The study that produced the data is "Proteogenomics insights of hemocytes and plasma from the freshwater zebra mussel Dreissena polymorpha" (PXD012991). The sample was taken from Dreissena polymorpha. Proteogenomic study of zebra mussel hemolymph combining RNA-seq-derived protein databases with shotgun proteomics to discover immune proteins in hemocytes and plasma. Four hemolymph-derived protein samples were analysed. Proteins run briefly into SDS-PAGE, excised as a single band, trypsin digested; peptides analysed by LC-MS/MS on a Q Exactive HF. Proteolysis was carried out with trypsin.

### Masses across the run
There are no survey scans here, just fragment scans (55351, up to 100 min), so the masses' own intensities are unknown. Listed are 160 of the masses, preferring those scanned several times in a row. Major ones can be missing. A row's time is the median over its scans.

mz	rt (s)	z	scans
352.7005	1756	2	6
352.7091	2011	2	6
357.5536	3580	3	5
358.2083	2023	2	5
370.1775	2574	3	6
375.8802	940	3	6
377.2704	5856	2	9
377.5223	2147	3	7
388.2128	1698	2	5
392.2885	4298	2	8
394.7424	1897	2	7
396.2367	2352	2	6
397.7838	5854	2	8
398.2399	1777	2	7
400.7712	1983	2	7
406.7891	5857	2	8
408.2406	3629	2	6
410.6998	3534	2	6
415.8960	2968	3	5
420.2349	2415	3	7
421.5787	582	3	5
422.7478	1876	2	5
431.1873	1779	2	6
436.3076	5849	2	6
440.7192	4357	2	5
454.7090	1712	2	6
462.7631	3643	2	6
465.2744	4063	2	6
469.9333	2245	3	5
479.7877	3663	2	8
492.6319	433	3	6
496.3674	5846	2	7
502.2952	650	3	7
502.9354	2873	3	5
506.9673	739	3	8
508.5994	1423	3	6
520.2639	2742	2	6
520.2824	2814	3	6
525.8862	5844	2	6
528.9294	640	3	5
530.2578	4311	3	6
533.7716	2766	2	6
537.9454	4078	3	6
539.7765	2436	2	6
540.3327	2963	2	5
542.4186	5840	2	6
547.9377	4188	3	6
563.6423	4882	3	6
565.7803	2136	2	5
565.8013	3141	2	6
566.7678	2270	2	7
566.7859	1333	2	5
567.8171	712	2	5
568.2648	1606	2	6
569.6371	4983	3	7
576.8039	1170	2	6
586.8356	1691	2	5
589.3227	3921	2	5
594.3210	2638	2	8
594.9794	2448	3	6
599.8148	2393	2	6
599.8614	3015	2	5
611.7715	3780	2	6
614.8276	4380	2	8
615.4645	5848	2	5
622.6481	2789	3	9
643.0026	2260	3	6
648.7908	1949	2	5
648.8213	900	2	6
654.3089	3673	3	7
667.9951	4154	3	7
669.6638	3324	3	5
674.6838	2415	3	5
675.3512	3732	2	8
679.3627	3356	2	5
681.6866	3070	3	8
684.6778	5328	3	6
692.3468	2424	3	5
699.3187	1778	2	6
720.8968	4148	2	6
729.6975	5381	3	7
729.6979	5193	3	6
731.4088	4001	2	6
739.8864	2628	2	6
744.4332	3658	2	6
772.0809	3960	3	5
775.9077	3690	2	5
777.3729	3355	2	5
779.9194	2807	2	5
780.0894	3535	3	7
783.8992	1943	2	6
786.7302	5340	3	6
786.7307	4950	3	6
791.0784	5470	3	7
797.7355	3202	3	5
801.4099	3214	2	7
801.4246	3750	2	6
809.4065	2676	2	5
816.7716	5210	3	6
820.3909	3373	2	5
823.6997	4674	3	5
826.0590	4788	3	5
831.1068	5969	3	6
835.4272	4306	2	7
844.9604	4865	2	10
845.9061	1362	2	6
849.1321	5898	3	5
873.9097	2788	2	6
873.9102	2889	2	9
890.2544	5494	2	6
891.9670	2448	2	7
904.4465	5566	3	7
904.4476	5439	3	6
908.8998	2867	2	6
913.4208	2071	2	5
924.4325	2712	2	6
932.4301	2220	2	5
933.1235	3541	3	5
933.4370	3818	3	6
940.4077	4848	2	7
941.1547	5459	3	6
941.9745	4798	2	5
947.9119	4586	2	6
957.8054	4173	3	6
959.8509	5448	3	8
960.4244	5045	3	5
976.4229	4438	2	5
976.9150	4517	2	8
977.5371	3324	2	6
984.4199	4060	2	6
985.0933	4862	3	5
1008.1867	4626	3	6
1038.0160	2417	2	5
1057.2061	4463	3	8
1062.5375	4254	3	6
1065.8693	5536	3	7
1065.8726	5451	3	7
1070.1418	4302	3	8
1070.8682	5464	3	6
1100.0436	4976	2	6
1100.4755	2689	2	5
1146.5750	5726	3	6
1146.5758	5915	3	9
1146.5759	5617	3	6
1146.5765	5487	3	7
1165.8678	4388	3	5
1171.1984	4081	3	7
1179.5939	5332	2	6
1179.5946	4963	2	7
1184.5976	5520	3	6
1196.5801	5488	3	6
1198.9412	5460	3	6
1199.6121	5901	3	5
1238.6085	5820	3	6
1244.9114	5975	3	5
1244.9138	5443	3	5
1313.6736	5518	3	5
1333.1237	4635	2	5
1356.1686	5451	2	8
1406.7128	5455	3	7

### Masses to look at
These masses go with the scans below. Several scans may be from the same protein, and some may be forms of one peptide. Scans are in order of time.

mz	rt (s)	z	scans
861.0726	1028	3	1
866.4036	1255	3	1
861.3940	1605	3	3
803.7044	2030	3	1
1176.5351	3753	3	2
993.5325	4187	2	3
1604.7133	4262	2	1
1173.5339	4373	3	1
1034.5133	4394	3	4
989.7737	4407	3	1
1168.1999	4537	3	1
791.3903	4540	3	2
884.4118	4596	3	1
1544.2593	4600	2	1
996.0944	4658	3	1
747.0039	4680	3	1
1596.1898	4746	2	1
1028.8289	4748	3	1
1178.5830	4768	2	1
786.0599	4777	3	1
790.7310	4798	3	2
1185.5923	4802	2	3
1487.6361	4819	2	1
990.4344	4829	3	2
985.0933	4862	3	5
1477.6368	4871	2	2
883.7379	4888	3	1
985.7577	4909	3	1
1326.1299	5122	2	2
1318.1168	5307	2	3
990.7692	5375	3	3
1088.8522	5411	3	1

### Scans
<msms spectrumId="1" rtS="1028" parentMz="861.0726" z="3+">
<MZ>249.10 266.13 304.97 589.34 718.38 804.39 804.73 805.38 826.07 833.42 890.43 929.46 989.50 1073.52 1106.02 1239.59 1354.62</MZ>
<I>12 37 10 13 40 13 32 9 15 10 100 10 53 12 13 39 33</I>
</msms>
Likeliest peptide: HQGVM[Oxidation]VGMGLKDC[Carbamidomethyl]YVGDEAQSKR, toss-up; alternatively HQGVMVGM[Oxidation]GLKDC[Carbamidomethyl]YVGDEAQSKR, toss-up
The doubt is over which residue is modified.
Protein: a variant or close relative of Actin (DPMN_090958, A0A9D4QYS5)
Peaks accounted for (best match):
b2-NH3: 249.10
b2: 266.13
y5: 589.34
y6: 718.38
y8: 890.43
y9: 989.50

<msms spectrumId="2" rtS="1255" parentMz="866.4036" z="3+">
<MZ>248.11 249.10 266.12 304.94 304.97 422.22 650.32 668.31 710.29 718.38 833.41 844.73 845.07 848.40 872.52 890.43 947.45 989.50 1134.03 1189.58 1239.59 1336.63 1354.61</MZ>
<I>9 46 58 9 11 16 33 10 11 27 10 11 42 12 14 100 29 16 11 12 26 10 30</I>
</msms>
Likeliest peptide: HQGVM[Oxidation]VGM[Oxidation]GLKDC[Carbamidomethyl]YVGDEAQSKR, very likely
Protein: a variant or close relative of Actin (DPMN_090958, A0A9D4QYS5)
Peaks accounted for:
b2-H2O: 248.11
b2-NH3: 249.10
b2: 266.12
b4: 422.22
y6: 718.38
y7: 833.41
prec-CH4SO^3: 845.07
y8: 890.43
y9: 989.50

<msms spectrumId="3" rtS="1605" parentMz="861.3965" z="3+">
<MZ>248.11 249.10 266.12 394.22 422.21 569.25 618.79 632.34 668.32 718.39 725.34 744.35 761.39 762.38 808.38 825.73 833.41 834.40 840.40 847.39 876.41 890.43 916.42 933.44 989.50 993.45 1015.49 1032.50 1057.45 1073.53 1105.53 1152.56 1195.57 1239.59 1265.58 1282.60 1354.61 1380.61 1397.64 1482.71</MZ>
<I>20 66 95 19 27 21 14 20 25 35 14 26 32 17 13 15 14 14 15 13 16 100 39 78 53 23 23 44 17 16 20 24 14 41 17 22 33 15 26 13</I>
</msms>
Likeliest peptide: HQGVM[Oxidation]VGMGLKDC[Carbamidomethyl]YVGDEAQSKR isolated at M+1, toss-up
Protein: a variant or close relative of Actin (DPMN_090958, A0A9D4QYS5), if the peptide is right
Peaks accounted for:
b2-H2O: 248.11
b2-NH3: 249.10
b2: 266.12
a4: 394.22
b4: 422.21
b5: 569.25
b6: 668.32
y6: 718.39
b7: 725.34
y7: 833.41
y8: 890.43
y9: 989.50
y10: 1152.56

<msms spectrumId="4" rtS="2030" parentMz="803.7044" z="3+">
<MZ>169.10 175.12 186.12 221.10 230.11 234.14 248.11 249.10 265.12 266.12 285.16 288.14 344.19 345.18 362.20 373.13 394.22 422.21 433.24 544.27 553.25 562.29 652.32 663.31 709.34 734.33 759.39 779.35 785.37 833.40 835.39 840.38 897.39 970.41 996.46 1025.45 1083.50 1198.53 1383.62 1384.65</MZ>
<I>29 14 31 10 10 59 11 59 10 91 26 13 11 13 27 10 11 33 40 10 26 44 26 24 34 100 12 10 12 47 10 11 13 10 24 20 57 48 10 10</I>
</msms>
Likeliest peptide: HQGVMVGMGLKDC[Carbamidomethyl]YVGDEAQSK, near certain
Protein: a variant or close relative of Actin (DPMN_090958, A0A9D4QYS5)
Peaks accounted for:
y2: 234.14
b2-H2O: 248.11
b2-NH3: 249.10
b2: 266.12
internal QGV: 285.16
internal GVM: 288.14
y3-H2O: 344.19
y3-NH3: 345.18
y3: 362.20
internal GDEA: 373.13
b4: 422.21
y4: 433.24
y5-H2O: 544.27
b5: 553.25
y5: 562.29
b6: 652.32
b7: 709.34
y7: 734.33
y14^2: 785.37
y8: 833.40
b8: 840.38
b9: 897.39
y9: 996.46

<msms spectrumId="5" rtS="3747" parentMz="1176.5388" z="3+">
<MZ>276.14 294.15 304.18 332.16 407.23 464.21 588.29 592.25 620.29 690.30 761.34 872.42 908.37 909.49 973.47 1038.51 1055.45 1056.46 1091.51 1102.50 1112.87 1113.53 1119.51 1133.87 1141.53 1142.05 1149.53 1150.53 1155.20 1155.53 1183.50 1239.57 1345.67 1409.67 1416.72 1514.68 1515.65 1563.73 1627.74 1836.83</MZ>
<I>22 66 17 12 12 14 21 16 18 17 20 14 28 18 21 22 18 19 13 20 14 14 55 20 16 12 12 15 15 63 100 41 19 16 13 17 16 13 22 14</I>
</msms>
Likeliest peptide: FRC[Carbamidomethyl]PESMFQPSFLGM[Oxidation]ESAGIHETTYNSIM[Oxidation]K, very likely
Protein: a variant or close relative of Actin (DPMN_090958, A0A9D4QYS5)
Peaks accounted for:
y2-H2O: 276.14
y2: 294.15
b2: 304.18
internal PSF: 332.16
y3: 407.23
b3: 464.21
y10-CH4SO^2: 588.29
b9^2: 592.25
y10^2: 620.29
b5: 690.30
y7: 872.42
b7: 908.37
y8: 973.47
y9-CH4SO: 1038.51
b8: 1055.45
y9: 1102.50
b9: 1183.50
y10: 1239.57
y12-CH4SO: 1345.67
y12: 1409.67
y13-CH4SO: 1416.72
b13: 1627.74
y17-CH4SO: 1836.83

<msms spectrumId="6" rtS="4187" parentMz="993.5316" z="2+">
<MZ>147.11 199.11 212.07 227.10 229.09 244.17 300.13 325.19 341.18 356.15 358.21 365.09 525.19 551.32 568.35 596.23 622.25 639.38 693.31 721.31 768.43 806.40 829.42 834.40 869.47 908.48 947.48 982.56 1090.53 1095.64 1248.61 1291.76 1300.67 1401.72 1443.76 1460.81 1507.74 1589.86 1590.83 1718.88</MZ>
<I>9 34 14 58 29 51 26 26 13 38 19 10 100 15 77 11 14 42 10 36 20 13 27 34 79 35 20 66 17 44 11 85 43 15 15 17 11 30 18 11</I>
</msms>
Likeliest peptide: VAPEEHT[Formyl]VLLTEAPLNPK, very likely
Protein: a variant or close relative of Actin (DPMN_090958, A0A9D4QYS5)
Peaks accounted for:
y1: 147.11
internal PE-CO: 199.11
internal PE: 227.10
y2: 244.17
internal PLN: 325.19
y3-NH3: 341.18
internal PEE: 356.15
y3: 358.21
internal EEHT[Formyl]: 525.19
y5-NH3: 551.32
y5: 568.35
internal PEEHT[Formyl]: 622.25
y6: 639.38
internal PEEHT[Formyl]V: 721.31
y7: 768.43
y8: 869.47
y16^2: 908.48
y9: 982.56
y10: 1095.64
y13: 1460.81
y14: 1589.86
y15: 1718.88

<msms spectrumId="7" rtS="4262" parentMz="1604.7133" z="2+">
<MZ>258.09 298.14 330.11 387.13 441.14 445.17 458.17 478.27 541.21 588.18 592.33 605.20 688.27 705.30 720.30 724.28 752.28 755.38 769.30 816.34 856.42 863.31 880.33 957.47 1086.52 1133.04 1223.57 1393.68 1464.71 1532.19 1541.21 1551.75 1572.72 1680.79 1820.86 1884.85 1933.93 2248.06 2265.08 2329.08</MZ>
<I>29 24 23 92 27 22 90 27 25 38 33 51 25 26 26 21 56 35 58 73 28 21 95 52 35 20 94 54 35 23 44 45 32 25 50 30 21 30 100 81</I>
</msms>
Likeliest peptide: C[Carbamidomethyl]PESMFQPSFLGM[Oxidation]ESAGIHETTYNSIMK, near certain
Protein: a variant or close relative of Actin (DPMN_090958, A0A9D4QYS5)
Peaks accounted for:
b2: 258.09
b3: 387.13
internal PESM: 445.17
y4: 478.27
b5: 605.20
a6: 724.28
b6: 752.28
y6: 755.38
y7: 856.42
b7-NH3: 863.31
b7: 880.33
y8: 957.47
y9: 1086.52
y10: 1223.57
y12: 1393.68
y13: 1464.71
y14: 1551.75
prec-CH4SO^2: 1572.72
y15: 1680.79
y17: 1884.85
y18-CH4SO: 1933.93
y21-CH4SO: 2265.08
y21: 2329.08

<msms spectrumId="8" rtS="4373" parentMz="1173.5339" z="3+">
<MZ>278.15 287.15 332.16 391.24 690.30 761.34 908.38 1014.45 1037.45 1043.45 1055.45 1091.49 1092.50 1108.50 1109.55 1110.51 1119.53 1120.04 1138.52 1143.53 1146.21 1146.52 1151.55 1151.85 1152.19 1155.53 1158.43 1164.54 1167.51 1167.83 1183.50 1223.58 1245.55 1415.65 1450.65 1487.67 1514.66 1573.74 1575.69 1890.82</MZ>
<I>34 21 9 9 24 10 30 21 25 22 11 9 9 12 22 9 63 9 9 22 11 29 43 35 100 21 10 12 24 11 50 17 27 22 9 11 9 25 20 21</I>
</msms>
Likeliest peptide: FRC[Carbamidomethyl]PEAM[Oxidation]FQPSFLGMESAGIHETTYHSIMK, very likely
Protein: a variant or close relative of Actin (DPMN_090958, A0A9D4QYS5)
Peaks accounted for:
y2: 278.15
b2-NH3: 287.15
internal PSF: 332.16
y3: 391.24
b5: 690.30
b6: 761.34
b7: 908.38
b8-H2O: 1037.45
b18-NH3^2: 1043.45
b8: 1055.45
y9-NH3: 1092.50
y20^2: 1120.04
prec-H2O^3: 1167.51
b9: 1183.50
y22-H2O^2: 1223.58
b12: 1514.66

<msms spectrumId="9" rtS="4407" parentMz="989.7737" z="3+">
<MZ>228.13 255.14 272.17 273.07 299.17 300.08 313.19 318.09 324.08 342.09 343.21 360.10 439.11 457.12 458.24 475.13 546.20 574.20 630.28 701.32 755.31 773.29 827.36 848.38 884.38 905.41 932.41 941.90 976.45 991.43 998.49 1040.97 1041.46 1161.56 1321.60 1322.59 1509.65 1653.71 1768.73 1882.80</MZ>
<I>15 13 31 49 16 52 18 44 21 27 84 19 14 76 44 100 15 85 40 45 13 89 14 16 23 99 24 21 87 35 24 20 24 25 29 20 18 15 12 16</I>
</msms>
Likeliest peptide: unidentified

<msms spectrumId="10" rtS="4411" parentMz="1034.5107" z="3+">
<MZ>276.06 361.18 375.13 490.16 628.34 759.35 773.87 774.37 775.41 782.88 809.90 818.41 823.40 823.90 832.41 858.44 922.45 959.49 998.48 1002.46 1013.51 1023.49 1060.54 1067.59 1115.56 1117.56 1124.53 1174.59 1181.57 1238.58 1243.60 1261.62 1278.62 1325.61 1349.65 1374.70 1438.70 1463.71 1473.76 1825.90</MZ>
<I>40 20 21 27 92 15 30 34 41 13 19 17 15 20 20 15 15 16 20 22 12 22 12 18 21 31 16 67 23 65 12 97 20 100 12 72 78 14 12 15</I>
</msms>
Likeliest peptide: C[Carbamidomethyl]DVDIRKDLYANTVLSGGTTM[Oxidation]FPGIADR, near certain
Protein: a variant or close relative of Actin (DPMN_090958, A0A9D4QYS5)
Peaks accounted for:
b2: 276.06
y3: 361.18
b3: 375.13
b4: 490.16
y6: 628.34
b6: 759.35
b13-H2O^2: 773.87
b13-NH3^2: 774.37
y7: 775.41
b13^2: 782.88
b14-H2O^2: 823.40
b14-NH3^2: 823.90
b14^2: 832.41
y8: 922.45
b8: 1002.46
y9: 1023.49
y10-CH4SO: 1060.54
b9: 1115.56
y11-CH4SO: 1117.56
y10: 1124.53
y12-CH4SO: 1174.59
y11: 1181.57
y12: 1238.58
y13-CH4SO: 1261.62
b10: 1278.62
y13: 1325.61
b11: 1349.65
y14-CH4SO: 1374.70
y14: 1438.70

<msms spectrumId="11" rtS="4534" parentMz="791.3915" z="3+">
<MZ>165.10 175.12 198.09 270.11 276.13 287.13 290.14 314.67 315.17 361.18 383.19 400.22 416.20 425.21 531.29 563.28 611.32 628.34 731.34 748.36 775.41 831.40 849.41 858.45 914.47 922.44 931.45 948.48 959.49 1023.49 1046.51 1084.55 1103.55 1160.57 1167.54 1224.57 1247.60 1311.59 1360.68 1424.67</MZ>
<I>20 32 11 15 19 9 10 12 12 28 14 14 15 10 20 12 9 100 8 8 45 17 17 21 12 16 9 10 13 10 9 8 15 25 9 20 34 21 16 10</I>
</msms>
Likeliest peptide: [Carbamyl]-KDLYANTVLSGGSTM[Oxidation]FPGIADR, likely; alternatively K[Carbamyl]DLYANTVLSGGSTM[Oxidation]FPGIADR, long shot
The doubt is over which residue is modified.
Protein: a variant or close relative of Actin (DPMN_090958, A0A9D4QYS5)
Peaks accounted for (best match):
y1: 175.12
b2-NH3: 270.11
b2: 287.13
y2: 290.14
y6^2: 314.67
y3: 361.18
b3-NH3: 383.19
b3: 400.22
b7-H2O^2: 416.20
b7^2: 425.21
y5: 531.29
b4: 563.28
y6-NH3: 611.32
y6: 628.34
b6-NH3: 731.34
b6: 748.36
y7: 775.41
b7-H2O: 831.40
b7: 849.41
y8-CH4SO: 858.45
y8: 922.44
b8-NH3: 931.45
b8: 948.48
y9-CH4SO: 959.49
y9: 1023.49
y11-CH4SO: 1103.55
y12-CH4SO: 1160.57
y11: 1167.54
y12: 1224.57
y13-CH4SO: 1247.60
y13: 1311.59
y14-CH4SO: 1360.68
y14: 1424.67

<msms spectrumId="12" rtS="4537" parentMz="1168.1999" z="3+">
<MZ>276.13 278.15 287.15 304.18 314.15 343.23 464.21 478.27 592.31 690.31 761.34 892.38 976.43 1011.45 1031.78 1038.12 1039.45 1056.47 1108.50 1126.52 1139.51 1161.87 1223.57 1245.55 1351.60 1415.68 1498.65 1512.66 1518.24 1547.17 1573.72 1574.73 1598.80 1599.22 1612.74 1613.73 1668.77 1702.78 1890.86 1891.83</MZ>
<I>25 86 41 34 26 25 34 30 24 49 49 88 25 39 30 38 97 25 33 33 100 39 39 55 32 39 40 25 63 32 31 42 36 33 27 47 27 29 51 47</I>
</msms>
Against scan 8, this peptide measures about 16.00 Da lighter. Recurring here: scan 8's b5, b6 and y2. Moved by the same mass: that scan's b7 to 892.38, b8 to 1039.45, b12 to 1498.65.
Likeliest peptide: FRC[Carbamidomethyl]PEAMFQPSFLGMESAGIHETTYHSIMK, very likely
Protein: a variant or close relative of Actin (DPMN_090958, A0A9D4QYS5)
Peaks accounted for:
y2: 278.15
b2-NH3: 287.15
b2: 304.18
b3: 464.21
y4: 478.27
b5: 690.31
b6: 761.34
b7: 892.38
a8: 1011.45
b8: 1039.45
y22-H2O^2: 1223.57
b11: 1351.60
b12: 1498.65
b14: 1668.77

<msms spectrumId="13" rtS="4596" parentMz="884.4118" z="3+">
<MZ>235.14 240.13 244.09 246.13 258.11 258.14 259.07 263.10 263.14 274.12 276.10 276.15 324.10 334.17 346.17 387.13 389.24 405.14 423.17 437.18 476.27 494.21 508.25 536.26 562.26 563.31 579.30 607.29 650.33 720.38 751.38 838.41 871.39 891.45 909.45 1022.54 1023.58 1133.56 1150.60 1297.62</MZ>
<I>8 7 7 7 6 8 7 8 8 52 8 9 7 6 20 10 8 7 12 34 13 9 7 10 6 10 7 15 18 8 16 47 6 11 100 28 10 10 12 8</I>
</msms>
Likeliest peptide: LC[Carbamidomethyl]YVALDFDQEM[Oxidation]QIASTSSSLEK, near certain
Protein: a variant or close relative of Actin (DPMN_090958, A0A9D4QYS5)
Peaks accounted for:
internal YV-CO: 235.14
internal DQ: 244.09
a2: 246.13
y2-H2O: 258.14
internal DF: 263.10
internal YV: 263.14
b2: 274.12
internal M[Oxidation]Q: 276.10
y2: 276.15
internal C[Carbamidomethyl]Y: 324.10
internal YVA: 334.17
internal QEM[Oxidation]-H2O: 387.13
y3: 389.24
internal QEM[Oxidation]: 405.14
internal C[Carbamidomethyl]YV: 423.17
b3: 437.18
y4: 476.27
internal C[Carbamidomethyl]YVA: 494.21
b4: 536.26
y5: 563.31
b5: 607.29
y6: 650.33
b6: 720.38
y7: 751.38
y8: 838.41
y9-H2O: 891.45
y9: 909.45
y10: 1022.54
y11-NH3: 1133.56
y11: 1150.60
y12: 1297.62

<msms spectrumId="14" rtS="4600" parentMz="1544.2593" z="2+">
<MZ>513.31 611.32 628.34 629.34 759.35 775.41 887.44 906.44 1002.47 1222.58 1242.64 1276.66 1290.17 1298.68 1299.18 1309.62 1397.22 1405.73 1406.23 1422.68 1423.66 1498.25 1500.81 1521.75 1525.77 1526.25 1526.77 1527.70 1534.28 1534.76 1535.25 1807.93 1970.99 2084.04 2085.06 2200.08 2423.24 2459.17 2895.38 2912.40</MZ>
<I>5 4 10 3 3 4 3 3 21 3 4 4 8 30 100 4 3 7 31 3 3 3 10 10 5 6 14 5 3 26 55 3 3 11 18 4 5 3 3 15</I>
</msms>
Likeliest peptide: C[Carbamidomethyl]DVDIRKDLYANTVLSGGSTM[Oxidation]FPGIADR, toss-up
Protein: a variant or close relative of Actin (DPMN_090958, A0A9D4QYS5), if the peptide is right
Peaks accounted for:
internal DIRK: 513.31
y6-NH3: 611.32
y6: 628.34
b6: 759.35
y7: 775.41
b7: 887.44
b8: 1002.47
prec-H2O^2: 1535.25
b27-H2O: 2895.38

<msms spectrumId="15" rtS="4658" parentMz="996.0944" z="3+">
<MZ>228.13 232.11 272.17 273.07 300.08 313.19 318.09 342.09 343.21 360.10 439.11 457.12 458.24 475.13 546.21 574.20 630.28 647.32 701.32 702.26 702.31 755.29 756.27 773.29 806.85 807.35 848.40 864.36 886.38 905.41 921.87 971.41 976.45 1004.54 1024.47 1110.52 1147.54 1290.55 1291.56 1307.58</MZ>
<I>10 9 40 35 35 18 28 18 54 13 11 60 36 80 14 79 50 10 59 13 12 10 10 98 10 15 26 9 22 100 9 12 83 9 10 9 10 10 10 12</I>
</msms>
Likeliest peptide: C[Carbamidomethyl]DDSDVAALVVDNGSGM[Oxidation]C[Carbamidomethyl]KAGFAGDDAPR, very likely
Protein: a variant or close relative of Actin (DPMN_090958, A0A9D4QYS5)
Peaks accounted for:
y2: 272.17
internal DDS-H2O: 300.08
internal DDS: 318.09
y3: 343.21
y4: 458.24
y6: 630.28
y7: 701.32
y16^2: 806.85
y16^2 isotope: 807.35
y8: 848.40
y9: 905.41
y10: 976.45

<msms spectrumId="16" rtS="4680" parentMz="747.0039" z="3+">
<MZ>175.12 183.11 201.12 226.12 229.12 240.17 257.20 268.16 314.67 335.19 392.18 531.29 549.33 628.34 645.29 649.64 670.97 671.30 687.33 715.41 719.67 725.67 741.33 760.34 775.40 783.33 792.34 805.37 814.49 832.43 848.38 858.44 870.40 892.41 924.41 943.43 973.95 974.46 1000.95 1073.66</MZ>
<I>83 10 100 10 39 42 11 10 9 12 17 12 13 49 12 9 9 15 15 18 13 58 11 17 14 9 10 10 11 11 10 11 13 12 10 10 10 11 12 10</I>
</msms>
Likeliest peptide: unknown

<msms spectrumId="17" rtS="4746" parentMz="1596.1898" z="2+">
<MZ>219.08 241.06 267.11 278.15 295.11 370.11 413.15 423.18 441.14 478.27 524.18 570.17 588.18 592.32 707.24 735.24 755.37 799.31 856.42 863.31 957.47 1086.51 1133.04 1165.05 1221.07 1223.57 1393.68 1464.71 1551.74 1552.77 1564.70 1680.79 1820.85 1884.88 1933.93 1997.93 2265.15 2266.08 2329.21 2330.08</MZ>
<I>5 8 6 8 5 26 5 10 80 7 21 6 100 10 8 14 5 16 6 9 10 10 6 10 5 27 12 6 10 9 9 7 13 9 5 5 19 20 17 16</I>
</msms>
Relative to scan 7, this peptide measures about 17.05 Da lighter. Recurring here: that scan's y7, y8, y9, y10, y12, y13, y14 and y15. Moved by the same mass: that scan's b6 to 735.24.
Likeliest peptide: C[Pyro-carbamidomethyl]PESMFQPSFLGM[Oxidation]ESAGIHETTYNSIMK, likely
Protein: a variant or close relative of Actin (DPMN_090958, A0A9D4QYS5), if the peptide is right
Peaks accounted for:
internal SM: 219.08
b2: 241.06
y2: 278.15
b3: 370.11
y4: 478.27
b5-H2O: 570.17
b5: 588.18
y5: 592.32
b6: 735.24
y6: 755.37
y7: 856.42
b7: 863.31
y8: 957.47
y9: 1086.51
y21-CH4SO^2: 1133.04
y21^2: 1165.05
y10: 1223.57
y12: 1393.68
y13: 1464.71
y14: 1551.74
y15: 1680.79
y17-CH4SO: 1820.85
y18-CH4SO: 1933.93
y18: 1997.93

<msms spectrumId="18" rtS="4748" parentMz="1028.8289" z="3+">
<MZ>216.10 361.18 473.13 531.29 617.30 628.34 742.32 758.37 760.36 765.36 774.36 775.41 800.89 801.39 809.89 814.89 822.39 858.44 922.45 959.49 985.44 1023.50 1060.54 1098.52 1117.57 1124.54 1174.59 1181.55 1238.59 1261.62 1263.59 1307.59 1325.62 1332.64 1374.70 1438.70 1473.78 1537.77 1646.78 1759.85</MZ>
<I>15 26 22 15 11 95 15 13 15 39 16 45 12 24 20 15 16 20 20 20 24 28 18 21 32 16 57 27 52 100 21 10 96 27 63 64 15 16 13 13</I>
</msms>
Relative to scan 10, the neutral mass is about 17.05 Da lighter. The peaks in common include scan 10's y7, y8, y9, y10, y11, y12, y13 and y14. Shifted by that mass, divided by the ion's charge: scan 10's b6 to 742.32, b8 to 985.44, b9 to 1098.52, b13^2 to 774.36.
Likeliest peptide: C[Pyro-carbamidomethyl]DVDIRKDLYANTVLSGGTTM[Oxidation]FPGIADR, likely
Protein: a variant or close relative of Actin (DPMN_090958, A0A9D4QYS5), if the peptide is right
Peaks accounted for:
internal NT: 216.10
y3: 361.18
b4: 473.13
y5: 531.29
y6: 628.34
b6: 742.32
b13-H2O^2: 765.36
b13^2: 774.36
y7: 775.41
b14-H2O^2: 814.89
y8: 922.45
y9-CH4SO: 959.49
b8: 985.44
y9: 1023.50
y10-CH4SO: 1060.54
b9: 1098.52
y11-CH4SO: 1117.57
y10: 1124.54
y12-CH4SO: 1174.59
y11: 1181.55
y12: 1238.59
y13-CH4SO: 1261.62
y13: 1325.62
b11: 1332.64
y14-CH4SO: 1374.70
y14: 1438.70
y15: 1537.77
b14: 1646.78
b15: 1759.85

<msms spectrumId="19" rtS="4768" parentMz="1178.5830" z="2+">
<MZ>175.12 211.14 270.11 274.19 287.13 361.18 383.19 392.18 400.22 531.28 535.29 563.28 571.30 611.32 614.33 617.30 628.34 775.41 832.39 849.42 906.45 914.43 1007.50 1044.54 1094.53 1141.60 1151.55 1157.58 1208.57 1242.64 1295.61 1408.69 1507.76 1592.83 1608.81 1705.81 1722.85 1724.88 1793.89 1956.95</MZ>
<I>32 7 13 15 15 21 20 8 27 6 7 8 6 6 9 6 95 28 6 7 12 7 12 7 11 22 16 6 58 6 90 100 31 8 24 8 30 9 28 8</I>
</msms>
Likeliest peptide: [Carbamyl]-KDLYANTVLSGGSTMFPGIADR, toss-up; alternatively K[Carbamyl]DLYANTVLSGGSTMFPGIADR, long shot
The doubt is over which residue is modified.
Protein: a variant or close relative of Actin (DPMN_090958, A0A9D4QYS5)
Peaks accounted for (best match):
y1: 175.12
b2-NH3: 270.11
b2: 287.13
y3: 361.18
b3-NH3: 383.19
internal DLY: 392.18
b3: 400.22
a4: 535.29
b4: 563.28
y6-NH3: 611.32
y6: 628.34
y7: 775.41
b7-NH3: 832.39
y8: 906.45
y9: 1007.50
b9-NH3: 1044.54
y10: 1094.53
y11: 1151.55
y12: 1208.57
y13: 1295.61
y14: 1408.69
y15: 1507.76
y16: 1608.81
y17-NH3: 1705.81
y17: 1722.85
y18: 1793.89
y19: 1956.95

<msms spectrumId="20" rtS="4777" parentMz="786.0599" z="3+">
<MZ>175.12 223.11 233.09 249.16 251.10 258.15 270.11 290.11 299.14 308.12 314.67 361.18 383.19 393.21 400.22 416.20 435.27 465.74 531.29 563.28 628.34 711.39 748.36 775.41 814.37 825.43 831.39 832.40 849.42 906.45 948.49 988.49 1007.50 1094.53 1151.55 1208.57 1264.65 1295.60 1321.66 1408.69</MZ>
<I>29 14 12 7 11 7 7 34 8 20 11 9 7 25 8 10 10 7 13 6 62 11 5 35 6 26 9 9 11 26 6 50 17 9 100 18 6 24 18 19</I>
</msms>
Likeliest peptide: [Carbamyl]-KDLYANTVLSGGSTMFPGIADR, toss-up; alternatively K[Carbamyl]DLYANTVLSGGSTMFPGIADR, long shot
The doubt is over which residue is modified.
Protein: a variant or close relative of Actin (DPMN_090958, A0A9D4QYS5)
Peaks accounted for (best match):
y1: 175.12
internal LSG: 258.15
b2-NH3: 270.11
y6^2: 314.67
y3: 361.18
b3-NH3: 383.19
b3: 400.22
b7-H2O^2: 416.20
b8-H2O^2: 465.74
y5: 531.29
b4: 563.28
y6: 628.34
b6: 748.36
y7: 775.41
b7-H2O: 831.39
b7-H2O isotope: 832.40
b7: 849.42
y8: 906.45
y9: 1007.50
y10: 1094.53
y11: 1151.55
y12: 1208.57
y13: 1295.60
y14: 1408.69

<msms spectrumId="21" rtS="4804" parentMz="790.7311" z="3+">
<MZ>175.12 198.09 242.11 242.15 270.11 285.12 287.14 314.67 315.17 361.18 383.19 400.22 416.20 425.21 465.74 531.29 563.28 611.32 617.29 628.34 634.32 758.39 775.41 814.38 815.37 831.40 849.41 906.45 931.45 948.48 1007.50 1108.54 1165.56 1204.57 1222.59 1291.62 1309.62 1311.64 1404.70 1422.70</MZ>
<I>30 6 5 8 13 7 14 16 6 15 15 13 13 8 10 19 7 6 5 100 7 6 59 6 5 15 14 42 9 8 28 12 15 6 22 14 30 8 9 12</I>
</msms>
Compared with scan 10, this peptide measures about 731.34 Da lighter. Recurring here: that scan's y3, y6 and y7.
Likeliest peptide: [Carbamyl]-KDLYANTVLSGGTTMFPGIADR, likely; alternatively K[Carbamyl]DLYANTVLSGGTTMFPGIADR, long shot
The doubt is over which residue is modified.
Protein: a variant or close relative of Actin (DPMN_090958, A0A9D4QYS5)
Peaks accounted for (best match):
y1: 175.12
internal GIA: 242.15
b2-NH3: 270.11
b2: 287.14
y6^2: 314.67
y3: 361.18
b3-NH3: 383.19
b3: 400.22
b7-H2O^2: 416.20
b7^2: 425.21
b8-H2O^2: 465.74
y5: 531.29
b4: 563.28
y6-NH3: 611.32
b5-NH3: 617.29
y6: 628.34
b5: 634.32
y7: 775.41
b7-H2O: 831.40
b7: 849.41
y8: 906.45
b8-NH3: 931.45
b8: 948.48
y9: 1007.50
y10: 1108.54
y11: 1165.56
y12-H2O: 1204.57
y12: 1222.59
y13-H2O: 1291.62
y13: 1309.62
y14-H2O: 1404.70
y14: 1422.70

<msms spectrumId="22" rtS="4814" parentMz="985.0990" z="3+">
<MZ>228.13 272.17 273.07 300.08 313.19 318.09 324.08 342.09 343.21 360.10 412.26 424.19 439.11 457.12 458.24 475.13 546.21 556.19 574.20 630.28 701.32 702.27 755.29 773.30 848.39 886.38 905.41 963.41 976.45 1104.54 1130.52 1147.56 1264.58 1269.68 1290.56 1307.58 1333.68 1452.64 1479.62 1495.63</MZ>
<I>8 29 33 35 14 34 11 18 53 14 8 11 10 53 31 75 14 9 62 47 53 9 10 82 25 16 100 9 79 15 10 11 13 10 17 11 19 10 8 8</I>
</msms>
Likeliest peptide: [Acetyl]-C[Carbamidomethyl]DEDVAALVIDNGSGMC[Carbamidomethyl]KAGFAGDDAPR, very likely
Protein: a variant or close relative of Actin (DPMN_090958, A0A9D4QYS5)
Peaks accounted for:
y2: 272.17
internal DED-H2O: 342.09
y3: 343.21
internal DED: 360.10
y4: 458.24
y6: 630.28
y7: 701.32
y8: 848.39
y9: 905.41
y10: 976.45
y11: 1104.54
y12: 1264.58
y14: 1452.64

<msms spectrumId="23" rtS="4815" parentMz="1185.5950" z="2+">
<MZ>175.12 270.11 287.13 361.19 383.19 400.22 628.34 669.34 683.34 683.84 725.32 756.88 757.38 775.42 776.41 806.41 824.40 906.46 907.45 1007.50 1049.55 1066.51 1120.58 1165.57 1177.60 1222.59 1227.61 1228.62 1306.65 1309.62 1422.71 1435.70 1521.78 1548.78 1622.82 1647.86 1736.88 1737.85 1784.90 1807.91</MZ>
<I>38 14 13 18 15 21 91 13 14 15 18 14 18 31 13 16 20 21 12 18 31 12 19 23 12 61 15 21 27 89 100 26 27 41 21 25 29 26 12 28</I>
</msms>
Likeliest peptide: K[Carbamyl]DLYANTVLSGGTTMFPGIADR, likely; alternatively [Carbamyl]-KDLYANTVLSGGTTMFPGIADR, long shot
The doubt is over which residue is modified.
Protein: a variant or close relative of Actin (DPMN_090958, A0A9D4QYS5)
Peaks accounted for (best match):
y1: 175.12
b2-NH3: 270.11
b2: 287.13
b3-NH3: 383.19
b3: 400.22
y6: 628.34
y7: 775.42
y8: 906.46
y9: 1007.50
y11: 1165.57
y12: 1222.59
y13: 1309.62
y14: 1422.71
y15: 1521.78
y16: 1622.82
y17: 1736.88
y18: 1807.91

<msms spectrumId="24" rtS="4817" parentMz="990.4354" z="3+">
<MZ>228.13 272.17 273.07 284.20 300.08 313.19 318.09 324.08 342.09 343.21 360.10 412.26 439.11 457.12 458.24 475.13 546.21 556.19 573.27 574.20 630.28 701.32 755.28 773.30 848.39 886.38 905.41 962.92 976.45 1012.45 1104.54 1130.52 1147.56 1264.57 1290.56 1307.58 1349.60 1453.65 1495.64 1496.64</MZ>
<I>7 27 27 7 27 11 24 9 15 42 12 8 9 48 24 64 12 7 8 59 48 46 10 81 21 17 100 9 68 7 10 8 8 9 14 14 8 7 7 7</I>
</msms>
Likeliest peptide: no confident match

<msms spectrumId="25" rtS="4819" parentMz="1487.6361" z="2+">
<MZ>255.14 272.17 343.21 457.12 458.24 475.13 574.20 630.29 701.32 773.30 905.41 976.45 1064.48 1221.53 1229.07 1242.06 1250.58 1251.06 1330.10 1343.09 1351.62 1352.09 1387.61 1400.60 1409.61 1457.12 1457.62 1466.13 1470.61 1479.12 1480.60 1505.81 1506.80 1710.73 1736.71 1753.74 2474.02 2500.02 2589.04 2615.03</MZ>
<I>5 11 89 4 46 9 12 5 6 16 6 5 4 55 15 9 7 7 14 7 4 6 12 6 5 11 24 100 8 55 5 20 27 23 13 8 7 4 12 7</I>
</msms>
Likeliest peptide: YDEDIAGVVIDNGSGM[Oxidation]C[Carbamidomethyl]K[Carboxymethyl]AGFAGDDAPR, long shot
Protein: a variant or close relative of Actin (DPMN_090958, A0A9D4QYS5), if the peptide is right
Peaks accounted for:
y2-NH3: 255.14
y2: 272.17
y3: 343.21
y4: 458.24
y6: 630.29
y7: 701.32
y9: 905.41
y10: 976.45
b27^2: 1400.60
b24-NH3: 2500.02

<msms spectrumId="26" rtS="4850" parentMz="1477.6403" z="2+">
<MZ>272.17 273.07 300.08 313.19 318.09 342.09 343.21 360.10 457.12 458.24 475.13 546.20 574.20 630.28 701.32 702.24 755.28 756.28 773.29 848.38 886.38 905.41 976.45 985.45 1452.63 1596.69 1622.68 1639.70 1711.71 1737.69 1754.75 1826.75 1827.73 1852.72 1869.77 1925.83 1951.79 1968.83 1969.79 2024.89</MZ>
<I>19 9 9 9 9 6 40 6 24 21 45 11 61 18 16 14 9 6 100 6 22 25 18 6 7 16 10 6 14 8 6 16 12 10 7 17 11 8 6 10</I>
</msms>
Likeliest peptide: unidentified

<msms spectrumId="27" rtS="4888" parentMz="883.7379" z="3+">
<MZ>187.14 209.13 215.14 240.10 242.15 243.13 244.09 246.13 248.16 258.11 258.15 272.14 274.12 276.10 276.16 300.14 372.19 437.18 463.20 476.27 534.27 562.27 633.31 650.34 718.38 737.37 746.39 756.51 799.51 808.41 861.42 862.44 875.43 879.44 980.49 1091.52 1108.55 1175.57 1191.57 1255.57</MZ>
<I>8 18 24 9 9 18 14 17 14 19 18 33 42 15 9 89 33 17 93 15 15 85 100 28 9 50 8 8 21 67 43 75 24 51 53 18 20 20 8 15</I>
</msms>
Likeliest peptide: [Delta:H(2)C(2)]-LC[Carbamidomethyl]YVALDFEQEM[Oxidation]QTAASSSSLEK, very likely
Protein: a variant or close relative of Actin (DPMN_090958, A0A9D4QYS5)
Peaks accounted for:
internal LE-CO: 215.14
internal EQ-H2O: 240.10
internal LE: 243.13
internal EQ: 258.11
y2-H2O: 258.15
a2: 272.14
internal M[Oxidation]Q: 276.10
y2: 276.16
b2: 300.14
b3: 463.20
y4: 476.27
a4: 534.27
b4: 562.27
b5: 633.31
y6: 650.34
y7: 737.37
b6: 746.39
y8: 808.41
b7: 861.42
y9: 879.44
y10: 980.49
y11-NH3: 1091.52
y11: 1108.55

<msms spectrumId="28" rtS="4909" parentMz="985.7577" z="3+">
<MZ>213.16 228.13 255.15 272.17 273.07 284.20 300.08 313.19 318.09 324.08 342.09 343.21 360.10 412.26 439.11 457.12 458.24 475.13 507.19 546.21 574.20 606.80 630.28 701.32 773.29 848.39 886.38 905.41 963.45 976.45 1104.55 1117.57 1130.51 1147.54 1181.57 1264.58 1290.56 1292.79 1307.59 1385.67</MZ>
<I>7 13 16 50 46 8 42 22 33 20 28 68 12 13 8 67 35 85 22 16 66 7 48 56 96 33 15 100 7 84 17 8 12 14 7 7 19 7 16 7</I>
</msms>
Likeliest peptide: [Acetyl]-C[Carbamidomethyl]DDEVAALVVDNGSGM[Oxidation]C[Carbamidomethyl]KAGFAGDDAPR, very likely
Protein: a variant or close relative of Actin (DPMN_090958, A0A9D4QYS5)
Peaks accounted for:
internal LV: 213.16
y2-NH3: 255.15
y2: 272.17
internal ALV: 284.20
internal DDE-H2O: 342.09
y3: 343.21
internal DDE: 360.10
y4: 458.24
y6: 630.28
y7: 701.32
y8: 848.39
y9: 905.41
y10: 976.45
y11: 1104.55
y12: 1264.58

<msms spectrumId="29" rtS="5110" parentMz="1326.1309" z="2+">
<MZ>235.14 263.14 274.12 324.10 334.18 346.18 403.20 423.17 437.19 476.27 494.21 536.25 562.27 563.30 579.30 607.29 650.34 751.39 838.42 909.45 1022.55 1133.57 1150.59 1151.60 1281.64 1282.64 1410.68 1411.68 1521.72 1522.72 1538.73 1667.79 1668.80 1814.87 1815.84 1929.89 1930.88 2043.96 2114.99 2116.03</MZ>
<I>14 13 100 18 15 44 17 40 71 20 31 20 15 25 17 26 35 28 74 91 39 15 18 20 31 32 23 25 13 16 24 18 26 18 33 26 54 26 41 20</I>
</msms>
Likeliest peptide: LC[Carbamidomethyl]YVALDFEQEM[Oxidation]RTAASSSSLEK, very likely
Protein: a variant or close relative of Actin (DPMN_090958, A0A9D4QYS5)
Peaks accounted for:
b2: 274.12
internal YVA: 334.18
internal C[Carbamidomethyl]YV: 423.17
b3: 437.19
y4: 476.27
internal C[Carbamidomethyl]YVA: 494.21
b4: 536.25
y5: 563.30
a5: 579.30
b5: 607.29
y6: 650.34
y14-H2O: 1522.72

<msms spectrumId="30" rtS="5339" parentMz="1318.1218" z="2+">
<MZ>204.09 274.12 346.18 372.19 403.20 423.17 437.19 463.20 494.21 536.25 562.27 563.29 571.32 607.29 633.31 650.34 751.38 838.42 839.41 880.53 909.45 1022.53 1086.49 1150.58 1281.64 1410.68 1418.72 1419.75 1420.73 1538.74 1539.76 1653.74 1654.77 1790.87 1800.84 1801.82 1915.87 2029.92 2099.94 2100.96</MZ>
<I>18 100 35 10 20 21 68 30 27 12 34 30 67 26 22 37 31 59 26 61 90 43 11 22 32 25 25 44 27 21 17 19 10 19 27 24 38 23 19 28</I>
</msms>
Against scan 13, the neutral mass is about 15.98 Da lighter. The peaks in common include scan 13's b4, b5, y6, y7, y8, y9, y10 and y11. Moved by the same mass: scan 13's y12 to 1281.64.
Likeliest peptide: LC[Carbamidomethyl]YVALDFDQEMQIASTSSSLEK, near certain
Protein: a variant or close relative of Actin (DPMN_090958, A0A9D4QYS5)
Peaks accounted for:
b2: 274.12
internal C[Carbamidomethyl]YV: 423.17
b3: 437.19
internal C[Carbamidomethyl]YVA: 494.21
b4: 536.25
b5: 607.29
y6-NH3: 633.31
y6: 650.34
y7: 751.38
y8: 838.42
y9: 909.45
y10: 1022.53
y11: 1150.58
y12: 1281.64
y13: 1410.68
y14: 1538.74
y15: 1653.74
y16: 1800.84
y17: 1915.87
y19: 2099.94
y19 isotope: 2100.96

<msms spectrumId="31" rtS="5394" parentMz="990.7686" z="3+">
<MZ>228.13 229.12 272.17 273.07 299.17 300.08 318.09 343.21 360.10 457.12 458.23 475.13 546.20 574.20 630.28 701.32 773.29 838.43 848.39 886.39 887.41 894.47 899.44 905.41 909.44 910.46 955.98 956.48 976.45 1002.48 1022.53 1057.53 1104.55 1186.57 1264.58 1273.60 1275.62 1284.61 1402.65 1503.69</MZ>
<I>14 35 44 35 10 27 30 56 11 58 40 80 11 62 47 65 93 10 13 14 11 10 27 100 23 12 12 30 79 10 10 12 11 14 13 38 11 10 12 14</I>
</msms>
Against scan 15, this peptide measures about 15.98 Da lighter. Recurring here: that scan's y2, y3, y4, y6, y7, y8, y9 and y10.
Likeliest peptide: C[Carbamidomethyl]DDSDVAALVVDNGSGMC[Carbamidomethyl]KAGFAGDDAPR, very likely
Protein: a variant or close relative of Actin (DPMN_090958, A0A9D4QYS5)
Peaks accounted for:
y2: 272.17
internal DDS-H2O: 300.08
internal DDS: 318.09
y3: 343.21
y4: 458.23
y6: 630.28
y7: 701.32
y8: 848.39
y9-H2O: 887.41
y9: 905.41
y10: 976.45
y11: 1104.55
y12: 1264.58

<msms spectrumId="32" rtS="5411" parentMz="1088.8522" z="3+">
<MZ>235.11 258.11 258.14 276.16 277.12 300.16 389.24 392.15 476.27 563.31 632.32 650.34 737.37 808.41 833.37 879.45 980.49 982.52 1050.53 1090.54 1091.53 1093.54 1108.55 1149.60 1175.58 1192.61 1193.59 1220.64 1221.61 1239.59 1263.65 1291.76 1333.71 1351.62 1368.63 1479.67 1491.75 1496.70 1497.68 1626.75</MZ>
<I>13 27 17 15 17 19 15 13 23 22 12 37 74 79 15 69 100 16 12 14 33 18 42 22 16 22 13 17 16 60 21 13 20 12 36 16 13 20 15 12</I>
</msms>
Relative to scan 13, the neutral mass is about 613.32 Da heavier. Recurring here: that scan's y2, y3, y4, y5 and y6. Shifted by that mass: that scan's b3 to 1050.53 (b8 here), b4 to 1149.60 (b9 here), b5 to 1220.64 (b10 here), b6 to 1333.71 (b11 here).
Likeliest peptide: DIKEKLC[Carbamidomethyl]YVALDFDQEM[Oxidation]QIASTSSSLEK, very likely
Protein: a variant or close relative of Actin (DPMN_090958, A0A9D4QYS5)
Peaks accounted for:
y2-H2O: 258.14
y2: 276.16
internal ALD: 300.16
y3: 389.24
y4: 476.27
y5: 563.31
y6-H2O: 632.32
y6: 650.34
b8: 1050.53
b9: 1149.60
b10: 1220.64
b11: 1333.71
b23^2: 1351.62

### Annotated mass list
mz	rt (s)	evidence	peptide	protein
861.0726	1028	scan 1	HQGVM[Oxidation]VGMGLKDC[Carbamidomethyl]YVGDEAQSKR (site uncertain)	a variant or close relative of Actin (A0A9D4QYS5)
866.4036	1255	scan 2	HQGVM[Oxidation]VGM[Oxidation]GLKDC[Carbamidomethyl]YVGDEAQSKR	a variant or close relative of Actin (A0A9D4QYS5)
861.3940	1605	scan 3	HQGVM[Oxidation]VGMGLKDC[Carbamidomethyl]YVGDEAQSKR isolated at M+1 (uncertain)	a variant or close relative of Actin (A0A9D4QYS5), if the peptide is right
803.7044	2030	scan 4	HQGVMVGMGLKDC[Carbamidomethyl]YVGDEAQSK	a variant or close relative of Actin (A0A9D4QYS5)
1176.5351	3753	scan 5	FRC[Carbamidomethyl]PESMFQPSFLGM[Oxidation]ESAGIHETTYNSIM[Oxidation]K	a variant or close relative of Actin (A0A9D4QYS5)
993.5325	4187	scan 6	VAPEEHT[Formyl]VLLTEAPLNPK	a variant or close relative of Actin (A0A9D4QYS5)
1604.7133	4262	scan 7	C[Carbamidomethyl]PESMFQPSFLGM[Oxidation]ESAGIHETTYNSIMK	a variant or close relative of Actin (A0A9D4QYS5)
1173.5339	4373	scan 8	FRC[Carbamidomethyl]PEAM[Oxidation]FQPSFLGMESAGIHETTYHSIMK	a variant or close relative of Actin (A0A9D4QYS5)
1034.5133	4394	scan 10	C[Carbamidomethyl]DVDIRKDLYANTVLSGGTTM[Oxidation]FPGIADR	a variant or close relative of Actin (A0A9D4QYS5)
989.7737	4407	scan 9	unknown	-
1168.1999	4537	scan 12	FRC[Carbamidomethyl]PEAMFQPSFLGMESAGIHETTYHSIMK	a variant or close relative of Actin (A0A9D4QYS5)
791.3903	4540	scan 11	[Carbamyl]-KDLYANTVLSGGSTM[Oxidation]FPGIADR (site uncertain)	a variant or close relative of Actin (A0A9D4QYS5)
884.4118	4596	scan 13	LC[Carbamidomethyl]YVALDFDQEM[Oxidation]QIASTSSSLEK	a variant or close relative of Actin (A0A9D4QYS5)
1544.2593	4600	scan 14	C[Carbamidomethyl]DVDIRKDLYANTVLSGGSTM[Oxidation]FPGIADR (uncertain)	a variant or close relative of Actin (A0A9D4QYS5), if the peptide is right
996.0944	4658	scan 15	C[Carbamidomethyl]DDSDVAALVVDNGSGM[Oxidation]C[Carbamidomethyl]KAGFAGDDAPR	a variant or close relative of Actin (A0A9D4QYS5)
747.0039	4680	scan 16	unknown	-
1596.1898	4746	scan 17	C[Pyro-carbamidomethyl]PESMFQPSFLGM[Oxidation]ESAGIHETTYNSIMK (uncertain)	a variant or close relative of Actin (A0A9D4QYS5), if the peptide is right
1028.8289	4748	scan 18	C[Pyro-carbamidomethyl]DVDIRKDLYANTVLSGGTTM[Oxidation]FPGIADR (uncertain)	a variant or close relative of Actin (A0A9D4QYS5), if the peptide is right
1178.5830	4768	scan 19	[Carbamyl]-KDLYANTVLSGGSTMFPGIADR (site uncertain)	a variant or close relative of Actin (A0A9D4QYS5)
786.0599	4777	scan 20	[Carbamyl]-KDLYANTVLSGGSTMFPGIADR (site uncertain)	a variant or close relative of Actin (A0A9D4QYS5)
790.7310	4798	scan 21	[Carbamyl]-KDLYANTVLSGGTTMFPGIADR (site uncertain)	a variant or close relative of Actin (A0A9D4QYS5)
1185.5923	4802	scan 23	K[Carbamyl]DLYANTVLSGGTTMFPGIADR (site uncertain)	a variant or close relative of Actin (A0A9D4QYS5)
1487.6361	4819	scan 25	YDEDIAGVVIDNGSGM[Oxidation]C[Carbamidomethyl]K[Carboxymethyl]AGFAGDDAPR (only a guess)	a variant or close relative of Actin (A0A9D4QYS5), if the peptide is right
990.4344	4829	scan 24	unknown	-
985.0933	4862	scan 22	[Acetyl]-C[Carbamidomethyl]DEDVAALVIDNGSGMC[Carbamidomethyl]KAGFAGDDAPR	a variant or close relative of Actin (A0A9D4QYS5)
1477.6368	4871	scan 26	unknown	-
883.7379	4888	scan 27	[Delta:H(2)C(2)]-LC[Carbamidomethyl]YVALDFEQEM[Oxidation]QTAASSSSLEK	a variant or close relative of Actin (A0A9D4QYS5)
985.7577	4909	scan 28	[Acetyl]-C[Carbamidomethyl]DDEVAALVVDNGSGM[Oxidation]C[Carbamidomethyl]KAGFAGDDAPR	a variant or close relative of Actin (A0A9D4QYS5)
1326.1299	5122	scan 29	LC[Carbamidomethyl]YVALDFEQEM[Oxidation]RTAASSSSLEK	a variant or close relative of Actin (A0A9D4QYS5)
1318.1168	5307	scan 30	LC[Carbamidomethyl]YVALDFDQEMQIASTSSSLEK	a variant or close relative of Actin (A0A9D4QYS5)
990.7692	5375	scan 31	C[Carbamidomethyl]DDSDVAALVVDNGSGMC[Carbamidomethyl]KAGFAGDDAPR	a variant or close relative of Actin (A0A9D4QYS5)
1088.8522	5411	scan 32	DIKEKLC[Carbamidomethyl]YVALDFDQEM[Oxidation]QIASTSSSLEK	a variant or close relative of Actin (A0A9D4QYS5)

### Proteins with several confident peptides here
- Scans 1, 2, 4, 5, 6, 7, 8, 10, 11, 12, 13, 15, 19, 20, 21, 22, 23, 27, 28, 29, 30, 31 and 32: 16 peptides of Actin (DPMN_090958, A0A9D4QYS5) or of its close relatives. Scans 3, 14, 17, 18 and 25 may belong here too.